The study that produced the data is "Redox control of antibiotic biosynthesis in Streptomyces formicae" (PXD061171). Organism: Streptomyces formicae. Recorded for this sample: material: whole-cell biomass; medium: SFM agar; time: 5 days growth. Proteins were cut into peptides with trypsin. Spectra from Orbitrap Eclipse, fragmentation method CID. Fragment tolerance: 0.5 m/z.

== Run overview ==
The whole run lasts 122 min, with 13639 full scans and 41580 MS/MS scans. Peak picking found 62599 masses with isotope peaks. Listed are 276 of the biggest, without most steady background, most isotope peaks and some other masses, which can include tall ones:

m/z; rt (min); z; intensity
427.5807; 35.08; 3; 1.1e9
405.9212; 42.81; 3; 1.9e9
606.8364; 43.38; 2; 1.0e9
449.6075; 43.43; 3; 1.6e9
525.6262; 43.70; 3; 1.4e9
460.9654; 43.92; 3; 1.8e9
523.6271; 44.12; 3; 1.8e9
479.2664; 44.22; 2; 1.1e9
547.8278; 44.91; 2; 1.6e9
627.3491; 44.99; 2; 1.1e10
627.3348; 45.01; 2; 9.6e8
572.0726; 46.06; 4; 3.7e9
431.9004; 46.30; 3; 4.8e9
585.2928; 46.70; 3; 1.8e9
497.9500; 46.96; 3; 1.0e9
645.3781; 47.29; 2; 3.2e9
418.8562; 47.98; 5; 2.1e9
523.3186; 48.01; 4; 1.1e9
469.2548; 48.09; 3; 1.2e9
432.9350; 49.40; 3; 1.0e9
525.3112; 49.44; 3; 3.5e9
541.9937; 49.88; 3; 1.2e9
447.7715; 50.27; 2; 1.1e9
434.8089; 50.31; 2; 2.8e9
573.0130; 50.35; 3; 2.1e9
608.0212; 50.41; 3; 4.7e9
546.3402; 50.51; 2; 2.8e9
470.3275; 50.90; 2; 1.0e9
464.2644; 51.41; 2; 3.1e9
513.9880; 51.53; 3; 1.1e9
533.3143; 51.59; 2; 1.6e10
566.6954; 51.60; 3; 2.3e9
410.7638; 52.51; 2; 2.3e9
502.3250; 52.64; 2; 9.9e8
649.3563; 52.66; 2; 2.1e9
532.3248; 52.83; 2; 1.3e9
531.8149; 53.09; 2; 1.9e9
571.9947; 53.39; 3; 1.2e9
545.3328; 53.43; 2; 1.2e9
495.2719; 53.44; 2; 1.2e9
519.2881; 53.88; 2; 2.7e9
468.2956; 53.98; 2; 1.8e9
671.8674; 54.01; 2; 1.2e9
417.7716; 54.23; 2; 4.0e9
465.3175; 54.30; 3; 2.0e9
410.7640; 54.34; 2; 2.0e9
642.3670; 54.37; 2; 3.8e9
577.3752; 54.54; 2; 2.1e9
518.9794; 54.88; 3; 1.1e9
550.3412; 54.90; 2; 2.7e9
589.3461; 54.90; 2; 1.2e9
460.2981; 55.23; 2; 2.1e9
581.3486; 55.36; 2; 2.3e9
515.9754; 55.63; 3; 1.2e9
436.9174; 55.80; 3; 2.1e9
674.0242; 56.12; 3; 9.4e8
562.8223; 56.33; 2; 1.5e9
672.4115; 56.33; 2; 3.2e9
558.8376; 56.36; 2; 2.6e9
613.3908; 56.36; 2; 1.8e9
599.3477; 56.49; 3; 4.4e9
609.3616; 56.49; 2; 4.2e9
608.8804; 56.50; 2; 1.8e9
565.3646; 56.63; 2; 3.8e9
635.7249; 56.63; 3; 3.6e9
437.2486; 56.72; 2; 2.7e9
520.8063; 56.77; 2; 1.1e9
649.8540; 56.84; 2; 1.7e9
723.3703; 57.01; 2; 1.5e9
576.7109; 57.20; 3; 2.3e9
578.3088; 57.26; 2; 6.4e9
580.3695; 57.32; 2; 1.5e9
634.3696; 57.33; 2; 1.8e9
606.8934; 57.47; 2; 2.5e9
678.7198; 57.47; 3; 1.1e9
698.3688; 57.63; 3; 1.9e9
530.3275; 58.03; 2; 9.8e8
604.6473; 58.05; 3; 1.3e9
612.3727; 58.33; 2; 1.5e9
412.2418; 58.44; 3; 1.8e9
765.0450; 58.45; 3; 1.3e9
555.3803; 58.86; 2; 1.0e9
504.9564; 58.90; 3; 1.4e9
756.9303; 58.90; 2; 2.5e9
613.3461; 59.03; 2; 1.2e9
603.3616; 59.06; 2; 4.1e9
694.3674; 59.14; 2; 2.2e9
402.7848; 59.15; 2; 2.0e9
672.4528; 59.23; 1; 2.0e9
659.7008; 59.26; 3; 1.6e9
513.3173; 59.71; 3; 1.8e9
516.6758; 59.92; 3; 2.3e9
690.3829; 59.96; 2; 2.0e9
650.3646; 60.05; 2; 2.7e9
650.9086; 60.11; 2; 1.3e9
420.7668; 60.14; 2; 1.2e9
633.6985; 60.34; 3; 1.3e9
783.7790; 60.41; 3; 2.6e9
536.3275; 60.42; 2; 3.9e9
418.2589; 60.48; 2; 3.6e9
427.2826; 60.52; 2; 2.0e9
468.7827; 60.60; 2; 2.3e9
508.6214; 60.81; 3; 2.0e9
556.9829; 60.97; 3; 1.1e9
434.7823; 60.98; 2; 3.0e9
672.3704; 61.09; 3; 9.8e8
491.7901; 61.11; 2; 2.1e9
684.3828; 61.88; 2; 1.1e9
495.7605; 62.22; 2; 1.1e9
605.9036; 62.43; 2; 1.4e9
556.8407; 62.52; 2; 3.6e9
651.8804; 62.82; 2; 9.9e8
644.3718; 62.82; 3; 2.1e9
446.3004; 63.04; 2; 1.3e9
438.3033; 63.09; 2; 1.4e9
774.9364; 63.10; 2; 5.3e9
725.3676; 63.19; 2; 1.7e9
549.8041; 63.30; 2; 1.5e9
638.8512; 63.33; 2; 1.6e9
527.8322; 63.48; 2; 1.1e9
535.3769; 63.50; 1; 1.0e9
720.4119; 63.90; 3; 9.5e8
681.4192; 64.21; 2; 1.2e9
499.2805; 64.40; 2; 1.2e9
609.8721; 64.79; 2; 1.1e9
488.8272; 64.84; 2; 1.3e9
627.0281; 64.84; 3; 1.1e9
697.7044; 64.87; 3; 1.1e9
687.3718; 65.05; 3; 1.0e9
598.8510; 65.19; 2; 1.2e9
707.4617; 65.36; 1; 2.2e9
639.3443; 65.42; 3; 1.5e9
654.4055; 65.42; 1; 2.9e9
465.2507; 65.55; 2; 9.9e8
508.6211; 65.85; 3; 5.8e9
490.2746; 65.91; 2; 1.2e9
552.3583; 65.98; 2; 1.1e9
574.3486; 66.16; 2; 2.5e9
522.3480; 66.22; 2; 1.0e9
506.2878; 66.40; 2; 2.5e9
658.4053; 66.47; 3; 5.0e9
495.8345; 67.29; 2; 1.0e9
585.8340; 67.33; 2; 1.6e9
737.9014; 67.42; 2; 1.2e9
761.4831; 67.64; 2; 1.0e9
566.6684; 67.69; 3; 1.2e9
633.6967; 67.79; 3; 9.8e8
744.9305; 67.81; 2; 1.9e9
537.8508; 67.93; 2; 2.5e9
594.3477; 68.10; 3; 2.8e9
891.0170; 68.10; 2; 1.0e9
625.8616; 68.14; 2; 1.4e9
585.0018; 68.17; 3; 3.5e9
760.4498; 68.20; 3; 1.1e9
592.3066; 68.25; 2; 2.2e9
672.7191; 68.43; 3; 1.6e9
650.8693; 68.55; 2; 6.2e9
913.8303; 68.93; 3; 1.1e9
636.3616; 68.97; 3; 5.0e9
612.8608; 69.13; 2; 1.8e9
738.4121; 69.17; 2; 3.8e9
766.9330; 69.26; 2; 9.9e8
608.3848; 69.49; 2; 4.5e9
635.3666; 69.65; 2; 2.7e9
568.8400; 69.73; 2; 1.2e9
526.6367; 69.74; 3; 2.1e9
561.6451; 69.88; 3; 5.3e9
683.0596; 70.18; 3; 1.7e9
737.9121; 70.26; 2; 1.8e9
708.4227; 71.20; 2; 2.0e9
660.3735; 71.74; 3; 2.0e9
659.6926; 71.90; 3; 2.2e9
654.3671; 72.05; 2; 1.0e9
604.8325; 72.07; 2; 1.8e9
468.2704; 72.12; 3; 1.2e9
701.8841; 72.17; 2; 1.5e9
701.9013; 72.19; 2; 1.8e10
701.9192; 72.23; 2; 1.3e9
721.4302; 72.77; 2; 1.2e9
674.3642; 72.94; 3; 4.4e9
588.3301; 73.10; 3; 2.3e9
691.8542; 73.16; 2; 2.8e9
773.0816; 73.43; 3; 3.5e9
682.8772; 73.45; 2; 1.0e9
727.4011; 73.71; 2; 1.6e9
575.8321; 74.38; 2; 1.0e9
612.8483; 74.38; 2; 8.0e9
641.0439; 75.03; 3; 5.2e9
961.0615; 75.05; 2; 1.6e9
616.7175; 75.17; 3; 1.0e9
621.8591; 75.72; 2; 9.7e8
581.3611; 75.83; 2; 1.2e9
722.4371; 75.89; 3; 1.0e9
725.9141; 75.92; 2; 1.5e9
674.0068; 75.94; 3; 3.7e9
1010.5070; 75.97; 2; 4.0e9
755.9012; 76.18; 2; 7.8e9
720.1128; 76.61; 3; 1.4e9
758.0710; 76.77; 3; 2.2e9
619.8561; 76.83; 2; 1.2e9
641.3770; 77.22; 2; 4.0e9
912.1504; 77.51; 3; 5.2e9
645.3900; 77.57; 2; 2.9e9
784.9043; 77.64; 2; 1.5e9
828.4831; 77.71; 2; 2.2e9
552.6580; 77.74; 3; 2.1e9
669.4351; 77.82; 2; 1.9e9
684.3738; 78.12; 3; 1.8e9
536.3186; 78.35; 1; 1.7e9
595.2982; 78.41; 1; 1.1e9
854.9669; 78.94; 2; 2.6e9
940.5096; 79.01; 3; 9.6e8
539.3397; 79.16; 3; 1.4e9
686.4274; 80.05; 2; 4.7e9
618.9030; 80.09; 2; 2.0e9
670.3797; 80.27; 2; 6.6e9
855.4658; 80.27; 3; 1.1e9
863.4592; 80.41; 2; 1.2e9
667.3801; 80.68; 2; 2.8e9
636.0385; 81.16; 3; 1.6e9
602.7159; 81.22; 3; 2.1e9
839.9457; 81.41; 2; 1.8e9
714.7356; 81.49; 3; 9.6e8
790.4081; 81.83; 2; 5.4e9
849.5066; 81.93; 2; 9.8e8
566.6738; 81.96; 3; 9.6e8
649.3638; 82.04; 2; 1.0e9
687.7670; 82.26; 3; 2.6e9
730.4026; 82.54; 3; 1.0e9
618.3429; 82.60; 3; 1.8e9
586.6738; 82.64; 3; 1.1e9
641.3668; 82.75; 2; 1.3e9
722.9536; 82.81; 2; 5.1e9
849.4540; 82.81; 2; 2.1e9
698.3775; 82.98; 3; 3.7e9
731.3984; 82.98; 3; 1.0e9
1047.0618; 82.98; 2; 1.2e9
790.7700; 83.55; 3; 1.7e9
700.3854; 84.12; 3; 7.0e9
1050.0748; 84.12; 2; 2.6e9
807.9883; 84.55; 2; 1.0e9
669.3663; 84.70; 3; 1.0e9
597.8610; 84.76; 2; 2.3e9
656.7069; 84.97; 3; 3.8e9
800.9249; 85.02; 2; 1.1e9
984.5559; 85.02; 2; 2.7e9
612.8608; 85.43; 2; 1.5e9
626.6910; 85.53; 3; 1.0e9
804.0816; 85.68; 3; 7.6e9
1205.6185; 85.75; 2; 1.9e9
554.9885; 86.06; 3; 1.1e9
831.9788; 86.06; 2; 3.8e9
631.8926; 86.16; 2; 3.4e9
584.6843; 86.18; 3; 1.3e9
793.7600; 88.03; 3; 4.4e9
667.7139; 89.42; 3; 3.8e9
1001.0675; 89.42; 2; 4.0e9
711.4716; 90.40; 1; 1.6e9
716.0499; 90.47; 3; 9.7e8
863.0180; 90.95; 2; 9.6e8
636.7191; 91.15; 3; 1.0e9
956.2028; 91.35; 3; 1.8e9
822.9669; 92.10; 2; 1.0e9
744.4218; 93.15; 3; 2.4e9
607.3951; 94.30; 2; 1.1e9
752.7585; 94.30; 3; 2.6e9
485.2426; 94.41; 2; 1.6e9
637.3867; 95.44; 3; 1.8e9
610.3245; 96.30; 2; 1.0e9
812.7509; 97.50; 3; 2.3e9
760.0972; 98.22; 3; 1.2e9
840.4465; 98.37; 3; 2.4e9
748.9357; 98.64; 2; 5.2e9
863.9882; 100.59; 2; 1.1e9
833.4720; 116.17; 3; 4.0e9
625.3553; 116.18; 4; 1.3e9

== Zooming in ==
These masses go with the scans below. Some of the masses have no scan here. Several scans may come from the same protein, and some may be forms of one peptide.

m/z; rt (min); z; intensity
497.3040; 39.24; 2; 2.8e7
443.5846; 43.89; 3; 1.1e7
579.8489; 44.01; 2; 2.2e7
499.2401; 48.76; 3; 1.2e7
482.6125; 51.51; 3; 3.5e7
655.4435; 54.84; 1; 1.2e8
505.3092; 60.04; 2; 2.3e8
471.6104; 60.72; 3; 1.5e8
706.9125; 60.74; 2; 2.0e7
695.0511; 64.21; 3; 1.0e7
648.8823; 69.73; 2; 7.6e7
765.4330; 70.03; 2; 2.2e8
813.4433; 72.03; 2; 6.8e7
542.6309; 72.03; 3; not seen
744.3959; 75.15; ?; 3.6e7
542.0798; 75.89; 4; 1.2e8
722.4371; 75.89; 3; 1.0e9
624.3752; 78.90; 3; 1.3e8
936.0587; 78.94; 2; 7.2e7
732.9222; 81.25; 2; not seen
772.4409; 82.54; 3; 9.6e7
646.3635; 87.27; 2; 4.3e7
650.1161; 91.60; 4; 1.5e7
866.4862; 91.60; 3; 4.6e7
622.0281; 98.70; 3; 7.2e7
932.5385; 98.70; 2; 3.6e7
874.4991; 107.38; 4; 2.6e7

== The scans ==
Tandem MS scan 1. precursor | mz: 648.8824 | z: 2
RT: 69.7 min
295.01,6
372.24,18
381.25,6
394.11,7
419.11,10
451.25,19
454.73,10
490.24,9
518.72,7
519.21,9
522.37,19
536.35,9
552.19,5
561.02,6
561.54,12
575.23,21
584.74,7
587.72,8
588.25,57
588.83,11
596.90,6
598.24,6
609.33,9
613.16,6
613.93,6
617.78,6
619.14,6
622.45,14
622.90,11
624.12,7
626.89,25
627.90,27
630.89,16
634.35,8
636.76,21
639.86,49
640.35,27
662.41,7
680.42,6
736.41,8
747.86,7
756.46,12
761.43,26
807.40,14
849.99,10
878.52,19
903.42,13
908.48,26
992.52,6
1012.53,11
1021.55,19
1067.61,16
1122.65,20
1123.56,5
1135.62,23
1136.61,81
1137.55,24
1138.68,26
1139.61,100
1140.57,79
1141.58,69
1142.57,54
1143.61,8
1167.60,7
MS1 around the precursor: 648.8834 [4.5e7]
What it could be:
#1 [TMTpro]-NAATVFLTR [99%]
Protein: SAM-dependent methyltransferase (J4032_04055, A0ABY3WGM7)
Matched peaks:
mz,ion
372.24,y3-NH3
419.11,b1
490.24,b2
536.35,y4
634.35,a4
639.86,p-H2O(2+)
662.41,b4
736.41,y6
761.43,b5
807.40,y7
878.52,y8
908.48,b6
1021.55,b7
1122.65,b8
1123.56,b8+i

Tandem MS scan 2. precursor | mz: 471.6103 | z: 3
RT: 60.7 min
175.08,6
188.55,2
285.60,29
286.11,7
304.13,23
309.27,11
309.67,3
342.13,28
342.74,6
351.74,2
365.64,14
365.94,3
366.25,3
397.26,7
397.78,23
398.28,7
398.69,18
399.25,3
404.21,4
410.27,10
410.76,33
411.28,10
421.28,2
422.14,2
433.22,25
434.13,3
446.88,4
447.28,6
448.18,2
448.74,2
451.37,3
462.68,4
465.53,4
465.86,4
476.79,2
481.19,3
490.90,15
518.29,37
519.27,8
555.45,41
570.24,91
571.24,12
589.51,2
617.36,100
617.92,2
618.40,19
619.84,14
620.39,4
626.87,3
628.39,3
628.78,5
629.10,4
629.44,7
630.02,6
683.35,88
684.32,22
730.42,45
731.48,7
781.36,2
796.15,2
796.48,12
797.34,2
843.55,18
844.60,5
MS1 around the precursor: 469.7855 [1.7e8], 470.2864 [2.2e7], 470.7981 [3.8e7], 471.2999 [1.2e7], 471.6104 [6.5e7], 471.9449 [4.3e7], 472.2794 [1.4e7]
What it could be:
#1 [TMTpro]-VNVILHEER [99%]
Protein: Probable adenylyltransferase/sulfurtransferase MoeZ (KY5_5290, A0A291QFH4)
Matched peaks:
mz,ion
175.08,y1
285.60,y4(2+)
304.13,y2
309.27,b3(2+)
342.13,y5(2+)
365.64,b4(2+)
404.21,b1
433.22,y3
434.13,y3+i
490.90,b6(2+)
518.29,b2
519.27,b2+i
555.45,b7(2+)
570.24,y4
571.24,y4+i
617.36,b3
619.84,b8(2+)
683.35,y5
684.32,y5+i
730.42,b4
731.48,b4+i
796.48,y6
797.34,y6+i
843.55,b5
844.60,b5+i

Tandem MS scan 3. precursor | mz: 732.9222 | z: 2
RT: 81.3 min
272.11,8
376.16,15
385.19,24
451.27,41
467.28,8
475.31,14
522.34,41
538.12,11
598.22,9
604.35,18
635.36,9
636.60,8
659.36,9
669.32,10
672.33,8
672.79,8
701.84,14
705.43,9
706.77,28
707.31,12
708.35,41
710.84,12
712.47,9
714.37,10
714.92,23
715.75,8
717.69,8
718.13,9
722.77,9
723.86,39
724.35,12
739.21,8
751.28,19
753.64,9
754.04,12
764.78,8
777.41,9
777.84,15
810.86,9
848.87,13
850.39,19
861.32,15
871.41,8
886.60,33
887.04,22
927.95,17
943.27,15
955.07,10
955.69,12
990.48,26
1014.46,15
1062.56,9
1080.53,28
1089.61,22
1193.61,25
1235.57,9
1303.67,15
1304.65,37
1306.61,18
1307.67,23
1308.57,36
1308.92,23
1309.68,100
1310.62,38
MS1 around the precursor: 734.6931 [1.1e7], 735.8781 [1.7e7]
What it could be:
#1 [TMTpro]-AVEFVTELPR [99%]
Protein: Long-chain-fatty-acid--CoA ligase (KY5_3519c, A0A291QAL3)
Matched peaks:
mz,ion
272.11,y2
376.16,b1
385.19,y3
475.31,b2
598.22,y5-NH3
604.35,b3
714.37,y6
723.86,p-H2O(2+)
751.28,b4
850.39,b5
861.32,y7
990.48,y8
1062.56,b7-H2O
1080.53,b7
1089.61,y9
1193.61,b8

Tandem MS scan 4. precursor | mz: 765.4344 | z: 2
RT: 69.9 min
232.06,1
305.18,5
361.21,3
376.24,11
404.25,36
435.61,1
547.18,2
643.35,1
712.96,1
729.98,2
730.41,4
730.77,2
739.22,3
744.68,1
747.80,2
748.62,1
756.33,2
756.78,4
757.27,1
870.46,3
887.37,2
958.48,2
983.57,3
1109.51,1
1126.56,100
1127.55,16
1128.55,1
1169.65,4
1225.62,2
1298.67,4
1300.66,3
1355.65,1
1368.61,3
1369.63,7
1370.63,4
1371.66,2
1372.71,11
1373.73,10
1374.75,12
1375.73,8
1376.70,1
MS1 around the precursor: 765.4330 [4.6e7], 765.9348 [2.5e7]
What it could be:
#1 [TMTpro]-VPAANLLGEEGR [99%]
Protein: Isovaleryl-CoA dehydrogenase (KY5_2919, A0A291Q8X0)
Matched peaks:
mz,ion
232.06,y2
361.21,y3
376.24,a1
404.25,b1
547.18,y5
870.46,b6
958.48,y9
983.57,b7
1126.56,y11
1127.55,y11+i
1169.65,b9
1298.67,b10

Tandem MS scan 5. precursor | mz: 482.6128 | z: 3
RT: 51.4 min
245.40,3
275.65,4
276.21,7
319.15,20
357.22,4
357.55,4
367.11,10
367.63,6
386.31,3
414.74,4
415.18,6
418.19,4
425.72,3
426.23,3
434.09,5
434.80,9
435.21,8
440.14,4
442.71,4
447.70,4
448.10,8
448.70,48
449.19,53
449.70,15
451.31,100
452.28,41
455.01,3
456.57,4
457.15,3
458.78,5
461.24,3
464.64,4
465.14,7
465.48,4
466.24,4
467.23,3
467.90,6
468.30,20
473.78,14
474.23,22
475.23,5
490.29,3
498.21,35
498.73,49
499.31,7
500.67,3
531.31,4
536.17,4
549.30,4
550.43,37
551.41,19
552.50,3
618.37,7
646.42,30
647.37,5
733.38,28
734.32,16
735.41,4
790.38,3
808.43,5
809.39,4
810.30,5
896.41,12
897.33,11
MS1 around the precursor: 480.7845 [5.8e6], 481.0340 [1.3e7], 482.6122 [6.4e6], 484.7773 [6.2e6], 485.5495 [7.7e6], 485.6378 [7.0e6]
What it could be:
#1 [TMTpro]-NAQDYVK[TMTpro] [98%]
Protein: Adenylosuccinate synthetase (purA, A0A291QCP7)
Matched peaks:
mz,ion
367.11,b4(2+)
414.74,y4(2+)
449.19,b5(2+)
451.31,y1
452.28,y1+i
490.29,b2
498.73,b6(2+)
550.43,y2
618.37,b3
733.38,b4
734.32,b4+i
896.41,b5

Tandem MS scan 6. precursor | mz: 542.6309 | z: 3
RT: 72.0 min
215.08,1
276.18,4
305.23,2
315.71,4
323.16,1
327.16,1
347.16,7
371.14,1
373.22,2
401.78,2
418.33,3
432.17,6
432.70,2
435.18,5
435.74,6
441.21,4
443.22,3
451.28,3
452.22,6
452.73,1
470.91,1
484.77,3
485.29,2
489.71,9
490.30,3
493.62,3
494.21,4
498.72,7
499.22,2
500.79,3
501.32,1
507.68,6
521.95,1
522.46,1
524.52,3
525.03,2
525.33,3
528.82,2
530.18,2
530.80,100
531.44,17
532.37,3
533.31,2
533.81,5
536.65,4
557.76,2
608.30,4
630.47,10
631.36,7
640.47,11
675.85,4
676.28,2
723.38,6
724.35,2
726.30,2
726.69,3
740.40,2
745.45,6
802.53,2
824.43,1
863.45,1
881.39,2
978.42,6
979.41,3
What it could be:
#1 [TMTpro]-LIVDGTDNFATR [99%]
Protein: Probable adenylyltransferase/sulfurtransferase MoeZ (KY5_5290, A0A291QFH4)
Matched peaks:
mz,ion
276.18,y2
347.16,y3
418.33,b1
441.21,y8(2+)
489.71,y9-H2O(2+)
494.21,y4
498.72,y9(2+)
500.79,b7-H2O(2+)
531.44,b2
532.37,b2+i
608.30,y5
630.47,b3
640.47,b9(2+)
675.85,b10(2+)
723.38,y6
724.35,y6+i
745.45,b4
824.43,y7
881.39,y8
978.42,y9-H2O

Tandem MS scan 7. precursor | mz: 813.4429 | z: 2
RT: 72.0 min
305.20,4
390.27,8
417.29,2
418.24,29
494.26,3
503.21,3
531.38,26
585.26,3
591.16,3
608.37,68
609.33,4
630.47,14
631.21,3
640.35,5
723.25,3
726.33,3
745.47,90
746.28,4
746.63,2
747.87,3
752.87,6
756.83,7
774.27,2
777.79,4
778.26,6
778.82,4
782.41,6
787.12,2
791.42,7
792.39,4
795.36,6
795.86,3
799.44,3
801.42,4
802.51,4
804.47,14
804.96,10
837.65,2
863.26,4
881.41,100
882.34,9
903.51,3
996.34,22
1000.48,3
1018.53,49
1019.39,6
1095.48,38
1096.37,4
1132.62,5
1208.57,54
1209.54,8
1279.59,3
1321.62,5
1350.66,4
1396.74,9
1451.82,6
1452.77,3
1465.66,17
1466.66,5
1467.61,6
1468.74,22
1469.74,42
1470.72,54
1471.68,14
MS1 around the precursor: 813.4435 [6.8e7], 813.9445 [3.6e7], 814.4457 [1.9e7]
The same neutral mass as scan 6, at another charge and at about the same time. Recurring here: that scan's b1, b2, b3, b4, y4, y5, y6 and y8.
What it could be:
#1 [TMTpro]-LIVDGTDNFATR [99%]
Protein: Probable adenylyltransferase/sulfurtransferase MoeZ (KY5_5290, A0A291QFH4)
Matched peaks:
mz,ion
390.27,a1
418.24,b1
494.26,y4
531.38,b2
608.37,y5
609.33,y5+i
630.47,b3
723.25,y6
745.47,b4
746.28,b4+i
802.51,b5
804.47,p-H2O(2+)
881.41,y8
882.34,y8+i
903.51,b6
996.34,y9
1000.48,b7-H2O
1018.53,b7
1019.39,b7+i
1095.48,y10
1096.37,y10+i
1132.62,b8
1208.57,y11
1209.54,y11+i
1279.59,b9
1350.66,b10
1451.82,b11
1452.77,b11+i

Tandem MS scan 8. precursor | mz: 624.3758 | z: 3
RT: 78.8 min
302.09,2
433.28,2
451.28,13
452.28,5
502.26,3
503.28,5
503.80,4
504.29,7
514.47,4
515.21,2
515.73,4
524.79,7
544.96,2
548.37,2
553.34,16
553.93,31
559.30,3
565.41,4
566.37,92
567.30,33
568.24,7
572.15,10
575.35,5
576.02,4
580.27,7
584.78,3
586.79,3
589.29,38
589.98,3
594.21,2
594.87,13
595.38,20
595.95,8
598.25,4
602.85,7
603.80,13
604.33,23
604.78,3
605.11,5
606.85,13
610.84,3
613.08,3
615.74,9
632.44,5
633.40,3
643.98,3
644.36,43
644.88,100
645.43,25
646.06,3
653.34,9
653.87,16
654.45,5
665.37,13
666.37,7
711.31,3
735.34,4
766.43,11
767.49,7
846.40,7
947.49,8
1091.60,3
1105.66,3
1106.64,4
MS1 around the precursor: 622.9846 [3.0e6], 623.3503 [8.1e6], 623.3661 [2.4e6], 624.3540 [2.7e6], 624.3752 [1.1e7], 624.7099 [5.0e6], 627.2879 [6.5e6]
What it could be:
#1 [TMTpro]-IITPYNVTVDK[TMTpro] [99%]
Protein: Adenylosuccinate synthetase (purA, A0A291QCP7)
Matched peaks:
mz,ion
451.28,y1
452.28,y1+i
503.28,a2
503.80,b6(2+)
548.37,y2-H2O
553.34,b7(2+)
566.37,y2
567.30,y2+i
572.15,y7(2+)
594.87,b8-H2O(2+)
603.80,b8(2+)
632.44,b3
644.36,b9-H2O(2+)
653.87,b9(2+)
665.37,y3
666.37,y3+i
766.43,y4
767.49,y4+i
1105.66,b7

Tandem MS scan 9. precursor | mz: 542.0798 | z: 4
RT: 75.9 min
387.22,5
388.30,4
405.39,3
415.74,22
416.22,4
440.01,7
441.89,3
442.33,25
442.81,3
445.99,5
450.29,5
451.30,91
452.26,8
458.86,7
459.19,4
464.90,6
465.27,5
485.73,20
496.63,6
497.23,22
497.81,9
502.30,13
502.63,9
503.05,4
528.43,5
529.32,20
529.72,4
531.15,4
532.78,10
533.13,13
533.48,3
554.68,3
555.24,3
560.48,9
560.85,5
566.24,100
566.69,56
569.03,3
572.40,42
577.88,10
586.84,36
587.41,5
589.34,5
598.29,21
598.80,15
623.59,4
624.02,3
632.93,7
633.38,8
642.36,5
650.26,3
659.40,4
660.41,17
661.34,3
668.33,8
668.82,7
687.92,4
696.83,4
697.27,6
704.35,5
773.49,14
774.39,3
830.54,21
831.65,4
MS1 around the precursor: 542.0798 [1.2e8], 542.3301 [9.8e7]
What it could be:
#1 [TMTpro]-ILEIGYDSSK[TMTpro]K[TMTpro] [99%]
Protein: S-adenosylmethionine synthase (metK, A0A291Q450)
Matched peaks:
mz,ion
415.74,b5(2+)
442.33,y2(2+)
451.30,y1
452.26,y1+i
529.32,y4(2+)
586.84,y5(2+)
598.29,b8(2+)
660.41,b3
661.34,b3+i
668.33,y6(2+)
773.49,b4
774.39,b4+i
830.54,b5
831.65,b5+i

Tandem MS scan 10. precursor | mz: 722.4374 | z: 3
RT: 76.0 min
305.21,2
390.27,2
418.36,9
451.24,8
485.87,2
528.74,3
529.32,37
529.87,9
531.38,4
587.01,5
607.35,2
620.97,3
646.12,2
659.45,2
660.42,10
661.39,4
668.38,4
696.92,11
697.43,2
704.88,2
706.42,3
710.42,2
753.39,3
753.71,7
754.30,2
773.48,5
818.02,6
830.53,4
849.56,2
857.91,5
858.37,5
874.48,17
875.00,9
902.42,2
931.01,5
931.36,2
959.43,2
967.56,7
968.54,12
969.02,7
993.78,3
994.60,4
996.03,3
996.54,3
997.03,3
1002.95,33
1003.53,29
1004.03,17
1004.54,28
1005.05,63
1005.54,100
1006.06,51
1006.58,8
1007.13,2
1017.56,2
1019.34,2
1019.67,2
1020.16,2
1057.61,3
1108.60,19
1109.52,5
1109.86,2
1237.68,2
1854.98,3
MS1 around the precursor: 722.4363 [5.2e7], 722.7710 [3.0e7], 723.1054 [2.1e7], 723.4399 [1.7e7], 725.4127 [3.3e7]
Same neutral mass as scan 9, in a different charge state and at about the same time. The peaks in common include scan 9's b3, b4, b5, y1, y4(2+), y5(2+) and y6(2+).
What it could be:
#1 [TMTpro]-ILEIGYDSSK[TMTpro]K[TMTpro] [99%]
Protein: S-adenosylmethionine synthase (metK, A0A291Q450)
Matched peaks:
mz,ion
390.27,a1
418.36,b1
451.24,y1
529.32,y4(2+)
531.38,b2
587.01,y5(2+)
659.45,y6-H2O(2+)
660.42,b3
661.39,b3+i
668.38,y6(2+)
696.92,y7(2+)
753.71,y8(2+)
773.48,b4
818.02,y9(2+)
830.53,b5
857.91,b10(2+)
874.48,y10(2+)
1057.61,y4
1108.60,b7
1109.52,b7+i

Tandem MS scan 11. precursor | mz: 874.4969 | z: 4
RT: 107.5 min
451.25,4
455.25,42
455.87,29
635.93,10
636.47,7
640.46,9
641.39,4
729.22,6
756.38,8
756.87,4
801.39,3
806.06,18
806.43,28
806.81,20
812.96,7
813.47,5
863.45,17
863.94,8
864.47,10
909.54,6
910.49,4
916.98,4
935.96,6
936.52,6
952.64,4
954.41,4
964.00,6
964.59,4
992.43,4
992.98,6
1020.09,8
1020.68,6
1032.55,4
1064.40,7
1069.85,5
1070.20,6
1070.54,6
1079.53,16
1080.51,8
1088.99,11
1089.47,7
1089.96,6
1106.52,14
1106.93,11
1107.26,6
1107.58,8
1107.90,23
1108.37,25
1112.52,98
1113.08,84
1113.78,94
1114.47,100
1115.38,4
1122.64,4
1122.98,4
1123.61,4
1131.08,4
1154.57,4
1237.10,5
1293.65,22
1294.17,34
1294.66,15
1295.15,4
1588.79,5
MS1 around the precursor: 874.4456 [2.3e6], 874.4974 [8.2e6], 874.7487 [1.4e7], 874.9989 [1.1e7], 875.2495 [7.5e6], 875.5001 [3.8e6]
What it could be:
#1 [TMTpro]-GTATIDTDK[TMTpro]IETAIGEVFDLRPAAIIR [99%]
Protein: S-adenosylmethionine synthase (metK, A0A291Q450)
Matched peaks:
mz,ion
455.25,y8(2+) or y4-NH3
635.93,y11(2+)
640.46,y6
641.39,y6+i
729.22,y13(2+)
806.43,y19(3+)
863.45,b6
909.54,y8
910.49,y8+i
935.96,y17(2+)
964.59,b7
1020.09,b14(2+)
1079.53,b8
1080.51,b8+i
1107.90,b26(3+)
1113.08,b16(2+)
1294.17,b19(2+)

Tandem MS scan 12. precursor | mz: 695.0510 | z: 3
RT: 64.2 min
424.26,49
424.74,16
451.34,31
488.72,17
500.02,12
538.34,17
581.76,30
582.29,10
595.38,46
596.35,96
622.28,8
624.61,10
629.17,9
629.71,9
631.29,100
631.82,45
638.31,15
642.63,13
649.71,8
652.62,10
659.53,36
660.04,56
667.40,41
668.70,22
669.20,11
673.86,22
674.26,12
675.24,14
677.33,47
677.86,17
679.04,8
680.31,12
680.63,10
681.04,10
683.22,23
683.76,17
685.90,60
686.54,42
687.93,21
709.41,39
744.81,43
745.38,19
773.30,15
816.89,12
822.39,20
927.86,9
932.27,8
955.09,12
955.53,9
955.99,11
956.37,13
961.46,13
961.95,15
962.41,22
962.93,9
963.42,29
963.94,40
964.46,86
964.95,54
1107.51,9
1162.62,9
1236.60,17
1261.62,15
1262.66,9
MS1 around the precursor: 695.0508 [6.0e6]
What it could be:
#1 [TMTpro]-VRDGDEWVINGSK[TMTpro] [99%]
Protein: Isovaleryl-CoA dehydrogenase (KY5_2919, A0A291Q8X0)
Matched peaks:
mz,ion
424.26,b5(2+)
451.34,y1
488.72,b6(2+)
538.34,y2
581.76,b7(2+)
595.38,y3
631.29,b8(2+)
675.24,b3
687.93,b9(2+)
709.41,y4
744.81,b10(2+)
773.30,b11(2+)
816.89,b12(2+)
822.39,y5
1107.51,y7
1162.62,b7
1236.60,y8
1261.62,b8
1262.66,b8+i

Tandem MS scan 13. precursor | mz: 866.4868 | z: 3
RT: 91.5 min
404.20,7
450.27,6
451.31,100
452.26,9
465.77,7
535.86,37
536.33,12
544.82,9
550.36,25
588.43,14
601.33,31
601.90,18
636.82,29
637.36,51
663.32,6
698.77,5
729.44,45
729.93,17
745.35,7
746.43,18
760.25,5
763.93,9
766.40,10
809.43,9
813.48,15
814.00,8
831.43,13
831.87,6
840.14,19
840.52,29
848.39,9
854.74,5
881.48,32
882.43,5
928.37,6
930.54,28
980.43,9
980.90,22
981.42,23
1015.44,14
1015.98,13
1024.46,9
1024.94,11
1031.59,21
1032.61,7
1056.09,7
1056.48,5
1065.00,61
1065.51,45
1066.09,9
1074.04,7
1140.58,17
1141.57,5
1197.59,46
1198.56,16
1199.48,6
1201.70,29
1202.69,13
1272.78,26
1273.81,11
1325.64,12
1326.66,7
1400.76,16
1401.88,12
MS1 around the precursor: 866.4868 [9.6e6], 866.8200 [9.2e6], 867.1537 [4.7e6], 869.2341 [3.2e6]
What it could be:
#1 [TMTpro]-VAISALATGLAQGC[Carbamidomethyl]VDESVK[TMTpro] [99%]
Protein: Isovaleryl-CoA dehydrogenase (KY5_2919, A0A291Q8X0)
Matched peaks:
mz,ion
404.20,b1
451.31,y1
452.26,y1+i
465.77,b7(2+)
544.82,b9(2+)
550.36,y2
588.43,b3
601.33,b10(2+)
636.82,b11(2+)
637.36,y3
663.32,y9(2+)
698.77,y10(2+)
729.44,b13(2+)
746.43,b5
766.40,y4
809.43,b14(2+)
881.48,y5
882.43,y5+i
930.54,b7
980.43,y6
981.42,b17(2+)
1024.94,b18(2+)
1031.59,b8
1032.61,b8+i
1065.00,b19-H2O(2+)
1074.04,b19(2+)
1140.58,y7
1141.57,y7+i
1197.59,y8
1198.56,y8+i
1201.70,b10
1202.69,b10+i
1272.78,b11
1273.81,b11+i
1325.64,y9
1326.66,y9+i
1400.76,b12
1401.88,b12+i

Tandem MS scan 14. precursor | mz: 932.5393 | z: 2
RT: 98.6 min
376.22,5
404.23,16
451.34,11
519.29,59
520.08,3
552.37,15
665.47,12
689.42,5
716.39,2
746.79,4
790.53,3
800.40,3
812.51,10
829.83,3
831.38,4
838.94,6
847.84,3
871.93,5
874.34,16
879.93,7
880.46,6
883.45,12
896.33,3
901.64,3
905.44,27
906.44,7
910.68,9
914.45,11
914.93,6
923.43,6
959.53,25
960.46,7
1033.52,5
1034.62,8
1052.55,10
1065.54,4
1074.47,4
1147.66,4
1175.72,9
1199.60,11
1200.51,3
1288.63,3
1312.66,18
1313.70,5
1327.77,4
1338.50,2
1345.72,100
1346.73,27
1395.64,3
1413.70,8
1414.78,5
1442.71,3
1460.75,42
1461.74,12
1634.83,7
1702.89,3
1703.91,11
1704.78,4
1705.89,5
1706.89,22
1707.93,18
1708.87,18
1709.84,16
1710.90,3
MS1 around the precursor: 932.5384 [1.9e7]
What it could be:
#1 [TMTpro]-VN[Deamidated]GLTDFFLTK[TMTpro] [99%]
Protein: Adenylosuccinate synthetase (purA, A0A291QCP7)
Matched peaks:
mz,ion
376.22,a1
404.23,b1
451.34,y1
519.29,b2
552.37,y2
665.47,y3
689.42,b4
790.53,b5
812.51,y4
905.44,b6
906.44,b6+i
923.43,p-H2O(2+)
959.53,y5
960.46,y5+i
1034.62,b7-H2O
1052.55,b7
1074.47,y6
1175.72,y7
1199.60,b8
1200.51,b8+i
1288.63,y8
1312.66,b9
1313.70,b9+i
1327.77,y9-H2O
1345.72,y9
1346.73,y9+i
1395.64,b10-H2O
1413.70,b10
1414.78,b10+i
1442.71,y10-H2O
1460.75,y10
1461.74,y10+i

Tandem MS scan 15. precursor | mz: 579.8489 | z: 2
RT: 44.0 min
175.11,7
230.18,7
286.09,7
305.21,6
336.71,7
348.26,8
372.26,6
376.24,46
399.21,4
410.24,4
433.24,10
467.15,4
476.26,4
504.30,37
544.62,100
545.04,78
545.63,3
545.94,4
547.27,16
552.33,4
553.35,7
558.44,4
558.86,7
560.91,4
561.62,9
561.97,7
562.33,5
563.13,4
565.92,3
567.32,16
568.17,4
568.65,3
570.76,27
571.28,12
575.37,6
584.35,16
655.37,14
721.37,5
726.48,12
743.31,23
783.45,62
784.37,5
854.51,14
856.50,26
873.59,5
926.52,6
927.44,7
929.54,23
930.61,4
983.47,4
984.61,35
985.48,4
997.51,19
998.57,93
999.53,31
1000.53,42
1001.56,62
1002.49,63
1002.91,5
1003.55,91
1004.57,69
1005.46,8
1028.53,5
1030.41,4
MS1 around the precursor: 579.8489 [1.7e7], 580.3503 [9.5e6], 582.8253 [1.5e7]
What it could be:
#1 [TMTpro]-AGAAPALQR [99%]
Protein: Uncharacterized protein (KY5_6393c, A0A291QI72)
Matched peaks:
mz,ion
175.11,y1
286.09,y2-NH3
348.26,a1
376.24,b1
399.21,y3-NH3
433.24,b2
476.26,a3
504.30,b3
547.27,a4
567.32,y5-NH3
568.17,y5-NH3+i
570.76,p-H2O(2+)
575.37,b4
584.35,y5
655.37,y6
726.48,y7
743.31,b6
783.45,y8
784.37,y8+i
856.50,b7
984.61,b8
985.48,b8+i

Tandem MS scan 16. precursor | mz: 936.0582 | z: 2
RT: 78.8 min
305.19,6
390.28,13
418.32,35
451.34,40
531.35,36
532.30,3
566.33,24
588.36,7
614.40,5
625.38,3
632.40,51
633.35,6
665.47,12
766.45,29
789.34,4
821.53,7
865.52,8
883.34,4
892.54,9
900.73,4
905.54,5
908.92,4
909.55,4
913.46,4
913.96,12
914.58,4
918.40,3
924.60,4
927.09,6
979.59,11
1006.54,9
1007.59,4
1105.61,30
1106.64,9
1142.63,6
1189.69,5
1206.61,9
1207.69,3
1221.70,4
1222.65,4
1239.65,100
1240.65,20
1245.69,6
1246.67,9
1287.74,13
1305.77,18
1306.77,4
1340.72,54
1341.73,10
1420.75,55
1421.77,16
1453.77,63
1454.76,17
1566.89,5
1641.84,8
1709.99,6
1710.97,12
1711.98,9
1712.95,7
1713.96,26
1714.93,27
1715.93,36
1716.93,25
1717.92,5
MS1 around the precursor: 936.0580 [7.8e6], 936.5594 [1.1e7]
Same neutral mass as scan 8, in a different charge state and at about the same time. The peaks in common include scan 8's b3, b7, y1, y2, y3 and y4.
What it could be:
#1 [TMTpro]-IITPYNVTVDK[TMTpro] [99%]
Protein: Adenylosuccinate synthetase (purA, A0A291QCP7)
Matched peaks:
mz,ion
390.28,a1
418.32,b1
451.34,y1
531.35,b2
532.30,b2+i
566.33,y2
614.40,b3-H2O
632.40,b3
633.35,b3+i
665.47,y3
766.45,y4
865.52,y5
892.54,b5
927.09,p-H2O(2+)
979.59,y6
1006.54,b6
1007.59,b6+i
1105.61,b7
1106.64,b7+i
1142.63,y7
1189.69,b8-NH3
1206.61,b8
1207.69,b8+i
1221.70,y8-H2O
1222.65,y8-NH3
1239.65,y8
1240.65,y8+i
1287.74,b9-H2O
1305.77,b9
1306.77,b9+i
1340.72,y9
1341.73,y9+i
1420.75,b10
1421.77,b10+i
1453.77,y10
1454.76,y10+i

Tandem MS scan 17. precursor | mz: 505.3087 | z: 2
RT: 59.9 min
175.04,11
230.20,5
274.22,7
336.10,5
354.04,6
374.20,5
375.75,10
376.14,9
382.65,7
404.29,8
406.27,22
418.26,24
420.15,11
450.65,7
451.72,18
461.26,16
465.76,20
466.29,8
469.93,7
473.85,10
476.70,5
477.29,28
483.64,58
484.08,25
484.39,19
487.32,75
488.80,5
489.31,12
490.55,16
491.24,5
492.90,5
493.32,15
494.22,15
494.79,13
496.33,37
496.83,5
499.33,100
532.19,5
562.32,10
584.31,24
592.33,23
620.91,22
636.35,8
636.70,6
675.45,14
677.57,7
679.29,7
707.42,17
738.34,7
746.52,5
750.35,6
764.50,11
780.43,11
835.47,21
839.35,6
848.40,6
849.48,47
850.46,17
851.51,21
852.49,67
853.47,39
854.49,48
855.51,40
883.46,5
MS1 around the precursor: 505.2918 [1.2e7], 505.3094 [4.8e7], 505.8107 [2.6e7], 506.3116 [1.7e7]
What it could be:
#1 [TMTpro]-IAFAGAR [90%]
Protein: Phenazine biosynthesis protein PhzF like (KY5_2291, A0A291Q6G4)
Matched peaks:
mz,ion
175.04,y1
374.20,y4
418.26,b1
461.26,a2
489.31,b2
496.33,p-H2O(2+)
592.33,y6
636.35,b3
707.42,b4
746.52,b5-H2O
764.50,b5
835.47,b6

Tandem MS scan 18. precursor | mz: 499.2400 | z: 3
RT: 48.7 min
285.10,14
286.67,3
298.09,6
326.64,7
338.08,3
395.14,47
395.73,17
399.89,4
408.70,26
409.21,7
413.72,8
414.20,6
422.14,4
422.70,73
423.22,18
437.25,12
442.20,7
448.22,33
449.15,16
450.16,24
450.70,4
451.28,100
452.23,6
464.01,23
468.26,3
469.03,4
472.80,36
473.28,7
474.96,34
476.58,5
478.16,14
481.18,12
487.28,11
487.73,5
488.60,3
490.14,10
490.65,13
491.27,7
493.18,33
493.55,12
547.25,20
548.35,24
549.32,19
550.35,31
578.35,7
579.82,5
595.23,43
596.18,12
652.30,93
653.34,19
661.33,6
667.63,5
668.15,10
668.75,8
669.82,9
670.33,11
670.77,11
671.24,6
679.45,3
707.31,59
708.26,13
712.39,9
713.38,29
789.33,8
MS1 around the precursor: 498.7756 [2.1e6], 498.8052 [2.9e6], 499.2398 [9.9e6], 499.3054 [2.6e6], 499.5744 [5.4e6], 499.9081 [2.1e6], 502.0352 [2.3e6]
What it could be:
#1 [TMTpro]-WSEHGPC[Carbamidomethyl]YR [99%]
Protein: Probable adenylyltransferase/sulfurtransferase MoeZ (KY5_5290, A0A291QFH4)
Matched peaks:
mz,ion
298.09,y4(2+)
326.64,y5(2+)
338.08,y2
395.14,y6(2+)
413.72,b4-H2O(2+)
422.70,b4(2+)
451.28,b5(2+)
481.18,y3-NH3
493.18,p-H2O(3+)
550.35,a2
578.35,b2
579.82,b7(2+)
595.23,y4
596.18,y4+i
652.30,y5
653.34,y5+i
661.33,b8(2+)
707.31,b3
708.26,b3+i
789.33,y6

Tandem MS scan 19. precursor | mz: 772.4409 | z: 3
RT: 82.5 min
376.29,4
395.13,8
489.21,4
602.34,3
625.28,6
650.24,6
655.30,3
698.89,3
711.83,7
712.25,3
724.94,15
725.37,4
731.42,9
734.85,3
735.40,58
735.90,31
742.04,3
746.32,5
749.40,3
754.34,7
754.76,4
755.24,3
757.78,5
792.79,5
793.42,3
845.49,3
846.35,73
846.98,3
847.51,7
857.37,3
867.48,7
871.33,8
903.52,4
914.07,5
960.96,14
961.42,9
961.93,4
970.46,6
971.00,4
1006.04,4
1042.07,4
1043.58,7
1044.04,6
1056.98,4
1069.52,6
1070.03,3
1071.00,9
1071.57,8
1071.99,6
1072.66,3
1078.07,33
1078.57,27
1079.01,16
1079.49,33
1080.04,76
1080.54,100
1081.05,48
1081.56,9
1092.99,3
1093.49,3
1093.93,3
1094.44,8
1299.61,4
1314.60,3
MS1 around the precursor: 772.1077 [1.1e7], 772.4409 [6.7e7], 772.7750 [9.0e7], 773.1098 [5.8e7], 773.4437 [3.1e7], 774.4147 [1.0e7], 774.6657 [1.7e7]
What it could be:
#1 [TMTpro]-ALLEDGIK[TMTpro]LETEGYR [99%]
Protein: S-adenosylmethionine synthase (metK, A0A291Q450)
Matched peaks:
mz,ion
376.29,b1
395.13,y3
489.21,b2
602.34,b3
625.28,y5
650.24,y8(2+)
724.94,b8(2+)
731.42,b4
735.40,y10(2+)
754.34,y6
846.35,b10(2+) or b5
857.37,y12(2+)
867.48,y7
903.52,b6
914.07,y13(2+)
960.96,b12(2+)
970.46,y14(2+)
1071.00,b14(2+)
1299.61,y8

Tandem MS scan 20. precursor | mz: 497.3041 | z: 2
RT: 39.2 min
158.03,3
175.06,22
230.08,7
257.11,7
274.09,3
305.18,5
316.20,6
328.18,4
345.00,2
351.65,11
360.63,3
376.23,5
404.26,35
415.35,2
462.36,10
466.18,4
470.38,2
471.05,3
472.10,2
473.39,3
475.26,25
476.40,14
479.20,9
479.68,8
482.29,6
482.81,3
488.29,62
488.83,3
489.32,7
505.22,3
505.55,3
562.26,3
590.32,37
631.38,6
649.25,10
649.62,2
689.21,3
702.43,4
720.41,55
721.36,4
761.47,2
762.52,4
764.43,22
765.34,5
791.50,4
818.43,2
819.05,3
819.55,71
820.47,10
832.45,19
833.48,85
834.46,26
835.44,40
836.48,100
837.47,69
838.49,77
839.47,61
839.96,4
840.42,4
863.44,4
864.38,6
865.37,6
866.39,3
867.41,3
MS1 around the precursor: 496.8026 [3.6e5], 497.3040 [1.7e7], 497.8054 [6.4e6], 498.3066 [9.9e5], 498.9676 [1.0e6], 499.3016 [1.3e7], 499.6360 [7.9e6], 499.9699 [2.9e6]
What it could be:
#1 [TMTpro]-VTGSAVR [98%]
Protein: Phenazine biosynthesis protein PhzF like (KY5_2291, A0A291Q6G4)
Matched peaks:
mz,ion
175.06,y1
257.11,y2-NH3
274.09,y2
328.18,y3-NH3
376.23,a1
404.26,b1
488.29,p-H2O(2+)
505.22,b2
562.26,b3
590.32,y6
631.38,b4-H2O
649.25,b4
702.43,b5-H2O
720.41,b5
721.36,b5+i
791.50,a6
819.55,b6
820.47,b6+i

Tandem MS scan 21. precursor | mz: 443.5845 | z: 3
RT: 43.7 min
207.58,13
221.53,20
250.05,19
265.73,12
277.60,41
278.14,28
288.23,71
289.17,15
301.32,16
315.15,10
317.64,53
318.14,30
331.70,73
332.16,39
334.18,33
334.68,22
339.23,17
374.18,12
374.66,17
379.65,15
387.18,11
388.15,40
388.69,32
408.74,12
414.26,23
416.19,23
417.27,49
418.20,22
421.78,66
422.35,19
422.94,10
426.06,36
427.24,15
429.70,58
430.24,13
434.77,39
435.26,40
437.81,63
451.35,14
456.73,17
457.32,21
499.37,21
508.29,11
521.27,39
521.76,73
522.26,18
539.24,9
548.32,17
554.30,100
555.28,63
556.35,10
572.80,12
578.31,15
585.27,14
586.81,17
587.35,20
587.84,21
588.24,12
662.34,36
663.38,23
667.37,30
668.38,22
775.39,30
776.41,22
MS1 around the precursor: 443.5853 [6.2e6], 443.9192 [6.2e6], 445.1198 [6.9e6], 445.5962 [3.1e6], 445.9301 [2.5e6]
What it could be:
#1 [TMTpro]-HGYLHELR [99%]
Protein: Acetolactate synthase large subunit (KY5_2907c, A0A291Q8W4)
Matched peaks:
mz,ion
277.60,y4(2+) or y6(3+)
288.23,y2
331.70,b3(2+)
334.18,y5(2+)
388.15,b4(2+)
414.26,a1
416.19,y6(2+)
417.27,y3
437.81,p-H2O(3+)
456.73,b5(2+)
499.37,b2
521.76,b6(2+)
554.30,y4
578.31,b7(2+)
662.34,b3
667.37,y5
775.39,b4

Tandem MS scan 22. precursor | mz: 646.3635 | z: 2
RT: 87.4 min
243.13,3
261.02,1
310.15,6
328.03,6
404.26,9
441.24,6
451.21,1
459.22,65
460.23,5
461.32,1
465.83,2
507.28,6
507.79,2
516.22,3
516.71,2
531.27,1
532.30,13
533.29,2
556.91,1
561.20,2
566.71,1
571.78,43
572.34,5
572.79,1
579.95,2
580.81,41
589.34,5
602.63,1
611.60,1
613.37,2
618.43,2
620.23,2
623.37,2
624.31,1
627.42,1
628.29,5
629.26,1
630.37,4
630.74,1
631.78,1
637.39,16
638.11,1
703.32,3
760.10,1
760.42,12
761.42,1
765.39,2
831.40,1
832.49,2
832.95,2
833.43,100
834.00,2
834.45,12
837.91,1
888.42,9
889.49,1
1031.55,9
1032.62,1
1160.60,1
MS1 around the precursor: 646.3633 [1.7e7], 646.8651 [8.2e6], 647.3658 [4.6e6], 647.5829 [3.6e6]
What it could be:
#1 [TMTpro]-VGAGPFPTEL [99%]
Protein: Adenylosuccinate synthetase (purA, A0A291QCP7)
Matched peaks:
mz,ion
243.13,y2-H2O
404.26,b1
441.24,y4-H2O
459.22,y4
460.23,y4+i
532.30,b3
533.29,b3+i
561.20,a4
572.34,b4-NH3
589.34,b4
637.39,p-H2O(2+)
703.32,y6
760.42,y7
761.42,y7+i
833.43,b6
888.42,y9
889.49,y9+i
1031.55,b8
1032.62,b8+i
1160.60,b9

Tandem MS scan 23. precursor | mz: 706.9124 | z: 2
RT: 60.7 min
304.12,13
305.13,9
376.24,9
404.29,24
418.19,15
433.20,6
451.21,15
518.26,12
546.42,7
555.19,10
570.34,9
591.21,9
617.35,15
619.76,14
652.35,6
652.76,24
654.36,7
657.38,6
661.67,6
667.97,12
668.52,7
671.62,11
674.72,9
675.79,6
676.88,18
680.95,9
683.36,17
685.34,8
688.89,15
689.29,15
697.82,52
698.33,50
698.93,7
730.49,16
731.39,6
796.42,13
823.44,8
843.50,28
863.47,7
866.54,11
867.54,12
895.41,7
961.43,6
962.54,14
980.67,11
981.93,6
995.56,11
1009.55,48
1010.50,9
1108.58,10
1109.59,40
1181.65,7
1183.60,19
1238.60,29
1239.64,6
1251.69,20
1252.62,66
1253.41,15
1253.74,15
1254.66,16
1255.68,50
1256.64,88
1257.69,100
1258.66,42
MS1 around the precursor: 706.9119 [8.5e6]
The same neutral mass as scan 2, at another charge and at about the same time. Recurring here: that scan's b3, b4, b5, y2, y3, y4, y5 and y6.
What it could be:
#1 [TMTpro]-VNVILHEER [99%]
Protein: Probable adenylyltransferase/sulfurtransferase MoeZ (KY5_5290, A0A291QFH4)
Matched peaks:
mz,ion
304.12,y2
376.24,a1
404.29,b1
433.20,y3
518.26,b2
570.34,y4
617.35,b3
683.36,y5
697.82,p-H2O(2+)
730.49,b4
731.39,b4+i
796.42,y6
843.50,b5
895.41,y7
962.54,b6-H2O
980.67,b6
1009.55,y8
1010.50,y8+i
1109.59,b7
1238.60,b8
1239.64,b8+i

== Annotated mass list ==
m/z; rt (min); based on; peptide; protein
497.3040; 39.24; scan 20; [TMTpro]-VTGSAVR; Phenazine biosynthesis protein PhzF like (A0A291Q6G4)
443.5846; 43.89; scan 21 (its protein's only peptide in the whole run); [TMTpro]-HGYLHELR; Acetolactate synthase large subunit (A0A291Q8W4) (rests on one peptide)
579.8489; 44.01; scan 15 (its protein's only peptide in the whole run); [TMTpro]-AGAAPALQR; Uncharacterized protein (A0A291QI72) (rests on one peptide)
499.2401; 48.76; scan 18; [TMTpro]-WSEHGPC[Carbamidomethyl]YR; Probable adenylyltransferase/sulfurtransferase MoeZ (A0A291QFH4)
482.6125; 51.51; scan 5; [TMTpro]-NAQDYVK[TMTpro]; purA
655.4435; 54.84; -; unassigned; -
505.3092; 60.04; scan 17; [TMTpro]-IAFAGAR; Phenazine biosynthesis protein PhzF like (A0A291Q6G4)
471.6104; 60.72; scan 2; [TMTpro]-VNVILHEER; Probable adenylyltransferase/sulfurtransferase MoeZ (A0A291QFH4)
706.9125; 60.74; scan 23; [TMTpro]-VNVILHEER; Probable adenylyltransferase/sulfurtransferase MoeZ (A0A291QFH4)
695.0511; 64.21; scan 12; [TMTpro]-VRDGDEWVINGSK[TMTpro]; Isovaleryl-CoA dehydrogenase (A0A291Q8X0)
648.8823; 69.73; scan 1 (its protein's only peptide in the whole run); [TMTpro]-NAATVFLTR; SAM-dependent methyltransferase (A0ABY3WGM7) (rests on one peptide)
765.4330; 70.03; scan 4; [TMTpro]-VPAANLLGEEGR; Isovaleryl-CoA dehydrogenase (A0A291Q8X0)
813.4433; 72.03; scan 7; [TMTpro]-LIVDGTDNFATR; Probable adenylyltransferase/sulfurtransferase MoeZ (A0A291QFH4)
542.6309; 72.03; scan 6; [TMTpro]-LIVDGTDNFATR; Probable adenylyltransferase/sulfurtransferase MoeZ (A0A291QFH4)
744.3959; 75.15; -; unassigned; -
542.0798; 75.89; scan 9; [TMTpro]-ILEIGYDSSK[TMTpro]K[TMTpro]; metK
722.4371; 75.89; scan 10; [TMTpro]-ILEIGYDSSK[TMTpro]K[TMTpro]; metK
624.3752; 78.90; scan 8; [TMTpro]-IITPYNVTVDK[TMTpro]; purA
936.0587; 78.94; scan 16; [TMTpro]-IITPYNVTVDK[TMTpro]; purA
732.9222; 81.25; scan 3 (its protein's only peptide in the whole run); [TMTpro]-AVEFVTELPR; Long-chain-fatty-acid--CoA ligase (A0A291QAL3) (rests on one peptide)
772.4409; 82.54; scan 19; [TMTpro]-ALLEDGIK[TMTpro]LETEGYR; metK
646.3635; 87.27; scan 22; [TMTpro]-VGAGPFPTEL; purA
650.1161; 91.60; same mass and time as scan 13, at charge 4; [TMTpro]-VAISALATGLAQGC[Carbamidomethyl]VDESVK[TMTpro]; Isovaleryl-CoA dehydrogenase (A0A291Q8X0)
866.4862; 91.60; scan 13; [TMTpro]-VAISALATGLAQGC[Carbamidomethyl]VDESVK[TMTpro]; Isovaleryl-CoA dehydrogenase (A0A291Q8X0)
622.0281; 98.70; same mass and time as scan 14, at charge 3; [TMTpro]-VN[Deamidated]GLTDFFLTK[TMTpro]; purA
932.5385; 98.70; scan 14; [TMTpro]-VN[Deamidated]GLTDFFLTK[TMTpro]; purA
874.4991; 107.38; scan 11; [TMTpro]-GTATIDTDK[TMTpro]IETAIGEVFDLRPAAIIR; metK

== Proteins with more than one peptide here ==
- Scans 2, 6, 7, 18 and 23: 3 peptides of Probable adenylyltransferase/sulfurtransferase MoeZ (KY5_5290, A0A291QFH4). These scans cover residues 110-118, 133-144 and 174-182 of its 392 residues.
- Scans 4, 12 and 13: 3 peptides of Isovaleryl-CoA dehydrogenase (KY5_2919, A0A291Q8X0). These scans cover residues 142-154, 222-233 and 247-266 of its 384 residues.
- Scans 5, 8, 14, 16 and 22: 4 peptides of Adenylosuccinate synthetase (purA, A0A291QCP7). These scans cover residues 104-114, 272-281, 320-330 and 392-398 of its 427 residues.
- Scans 9, 10, 11 and 19: 3 peptides of S-adenosylmethionine synthase (metK, A0A291Q450). These scans cover residues 73-83, 225-239 and 334-360 of its 402 residues.
- Scans 17 and 20: 2 peptides of Phenazine biosynthesis protein PhzF like (KY5_2291, A0A291Q6G4). These scans cover residues 167-173 and 285-291 of its 294 residues.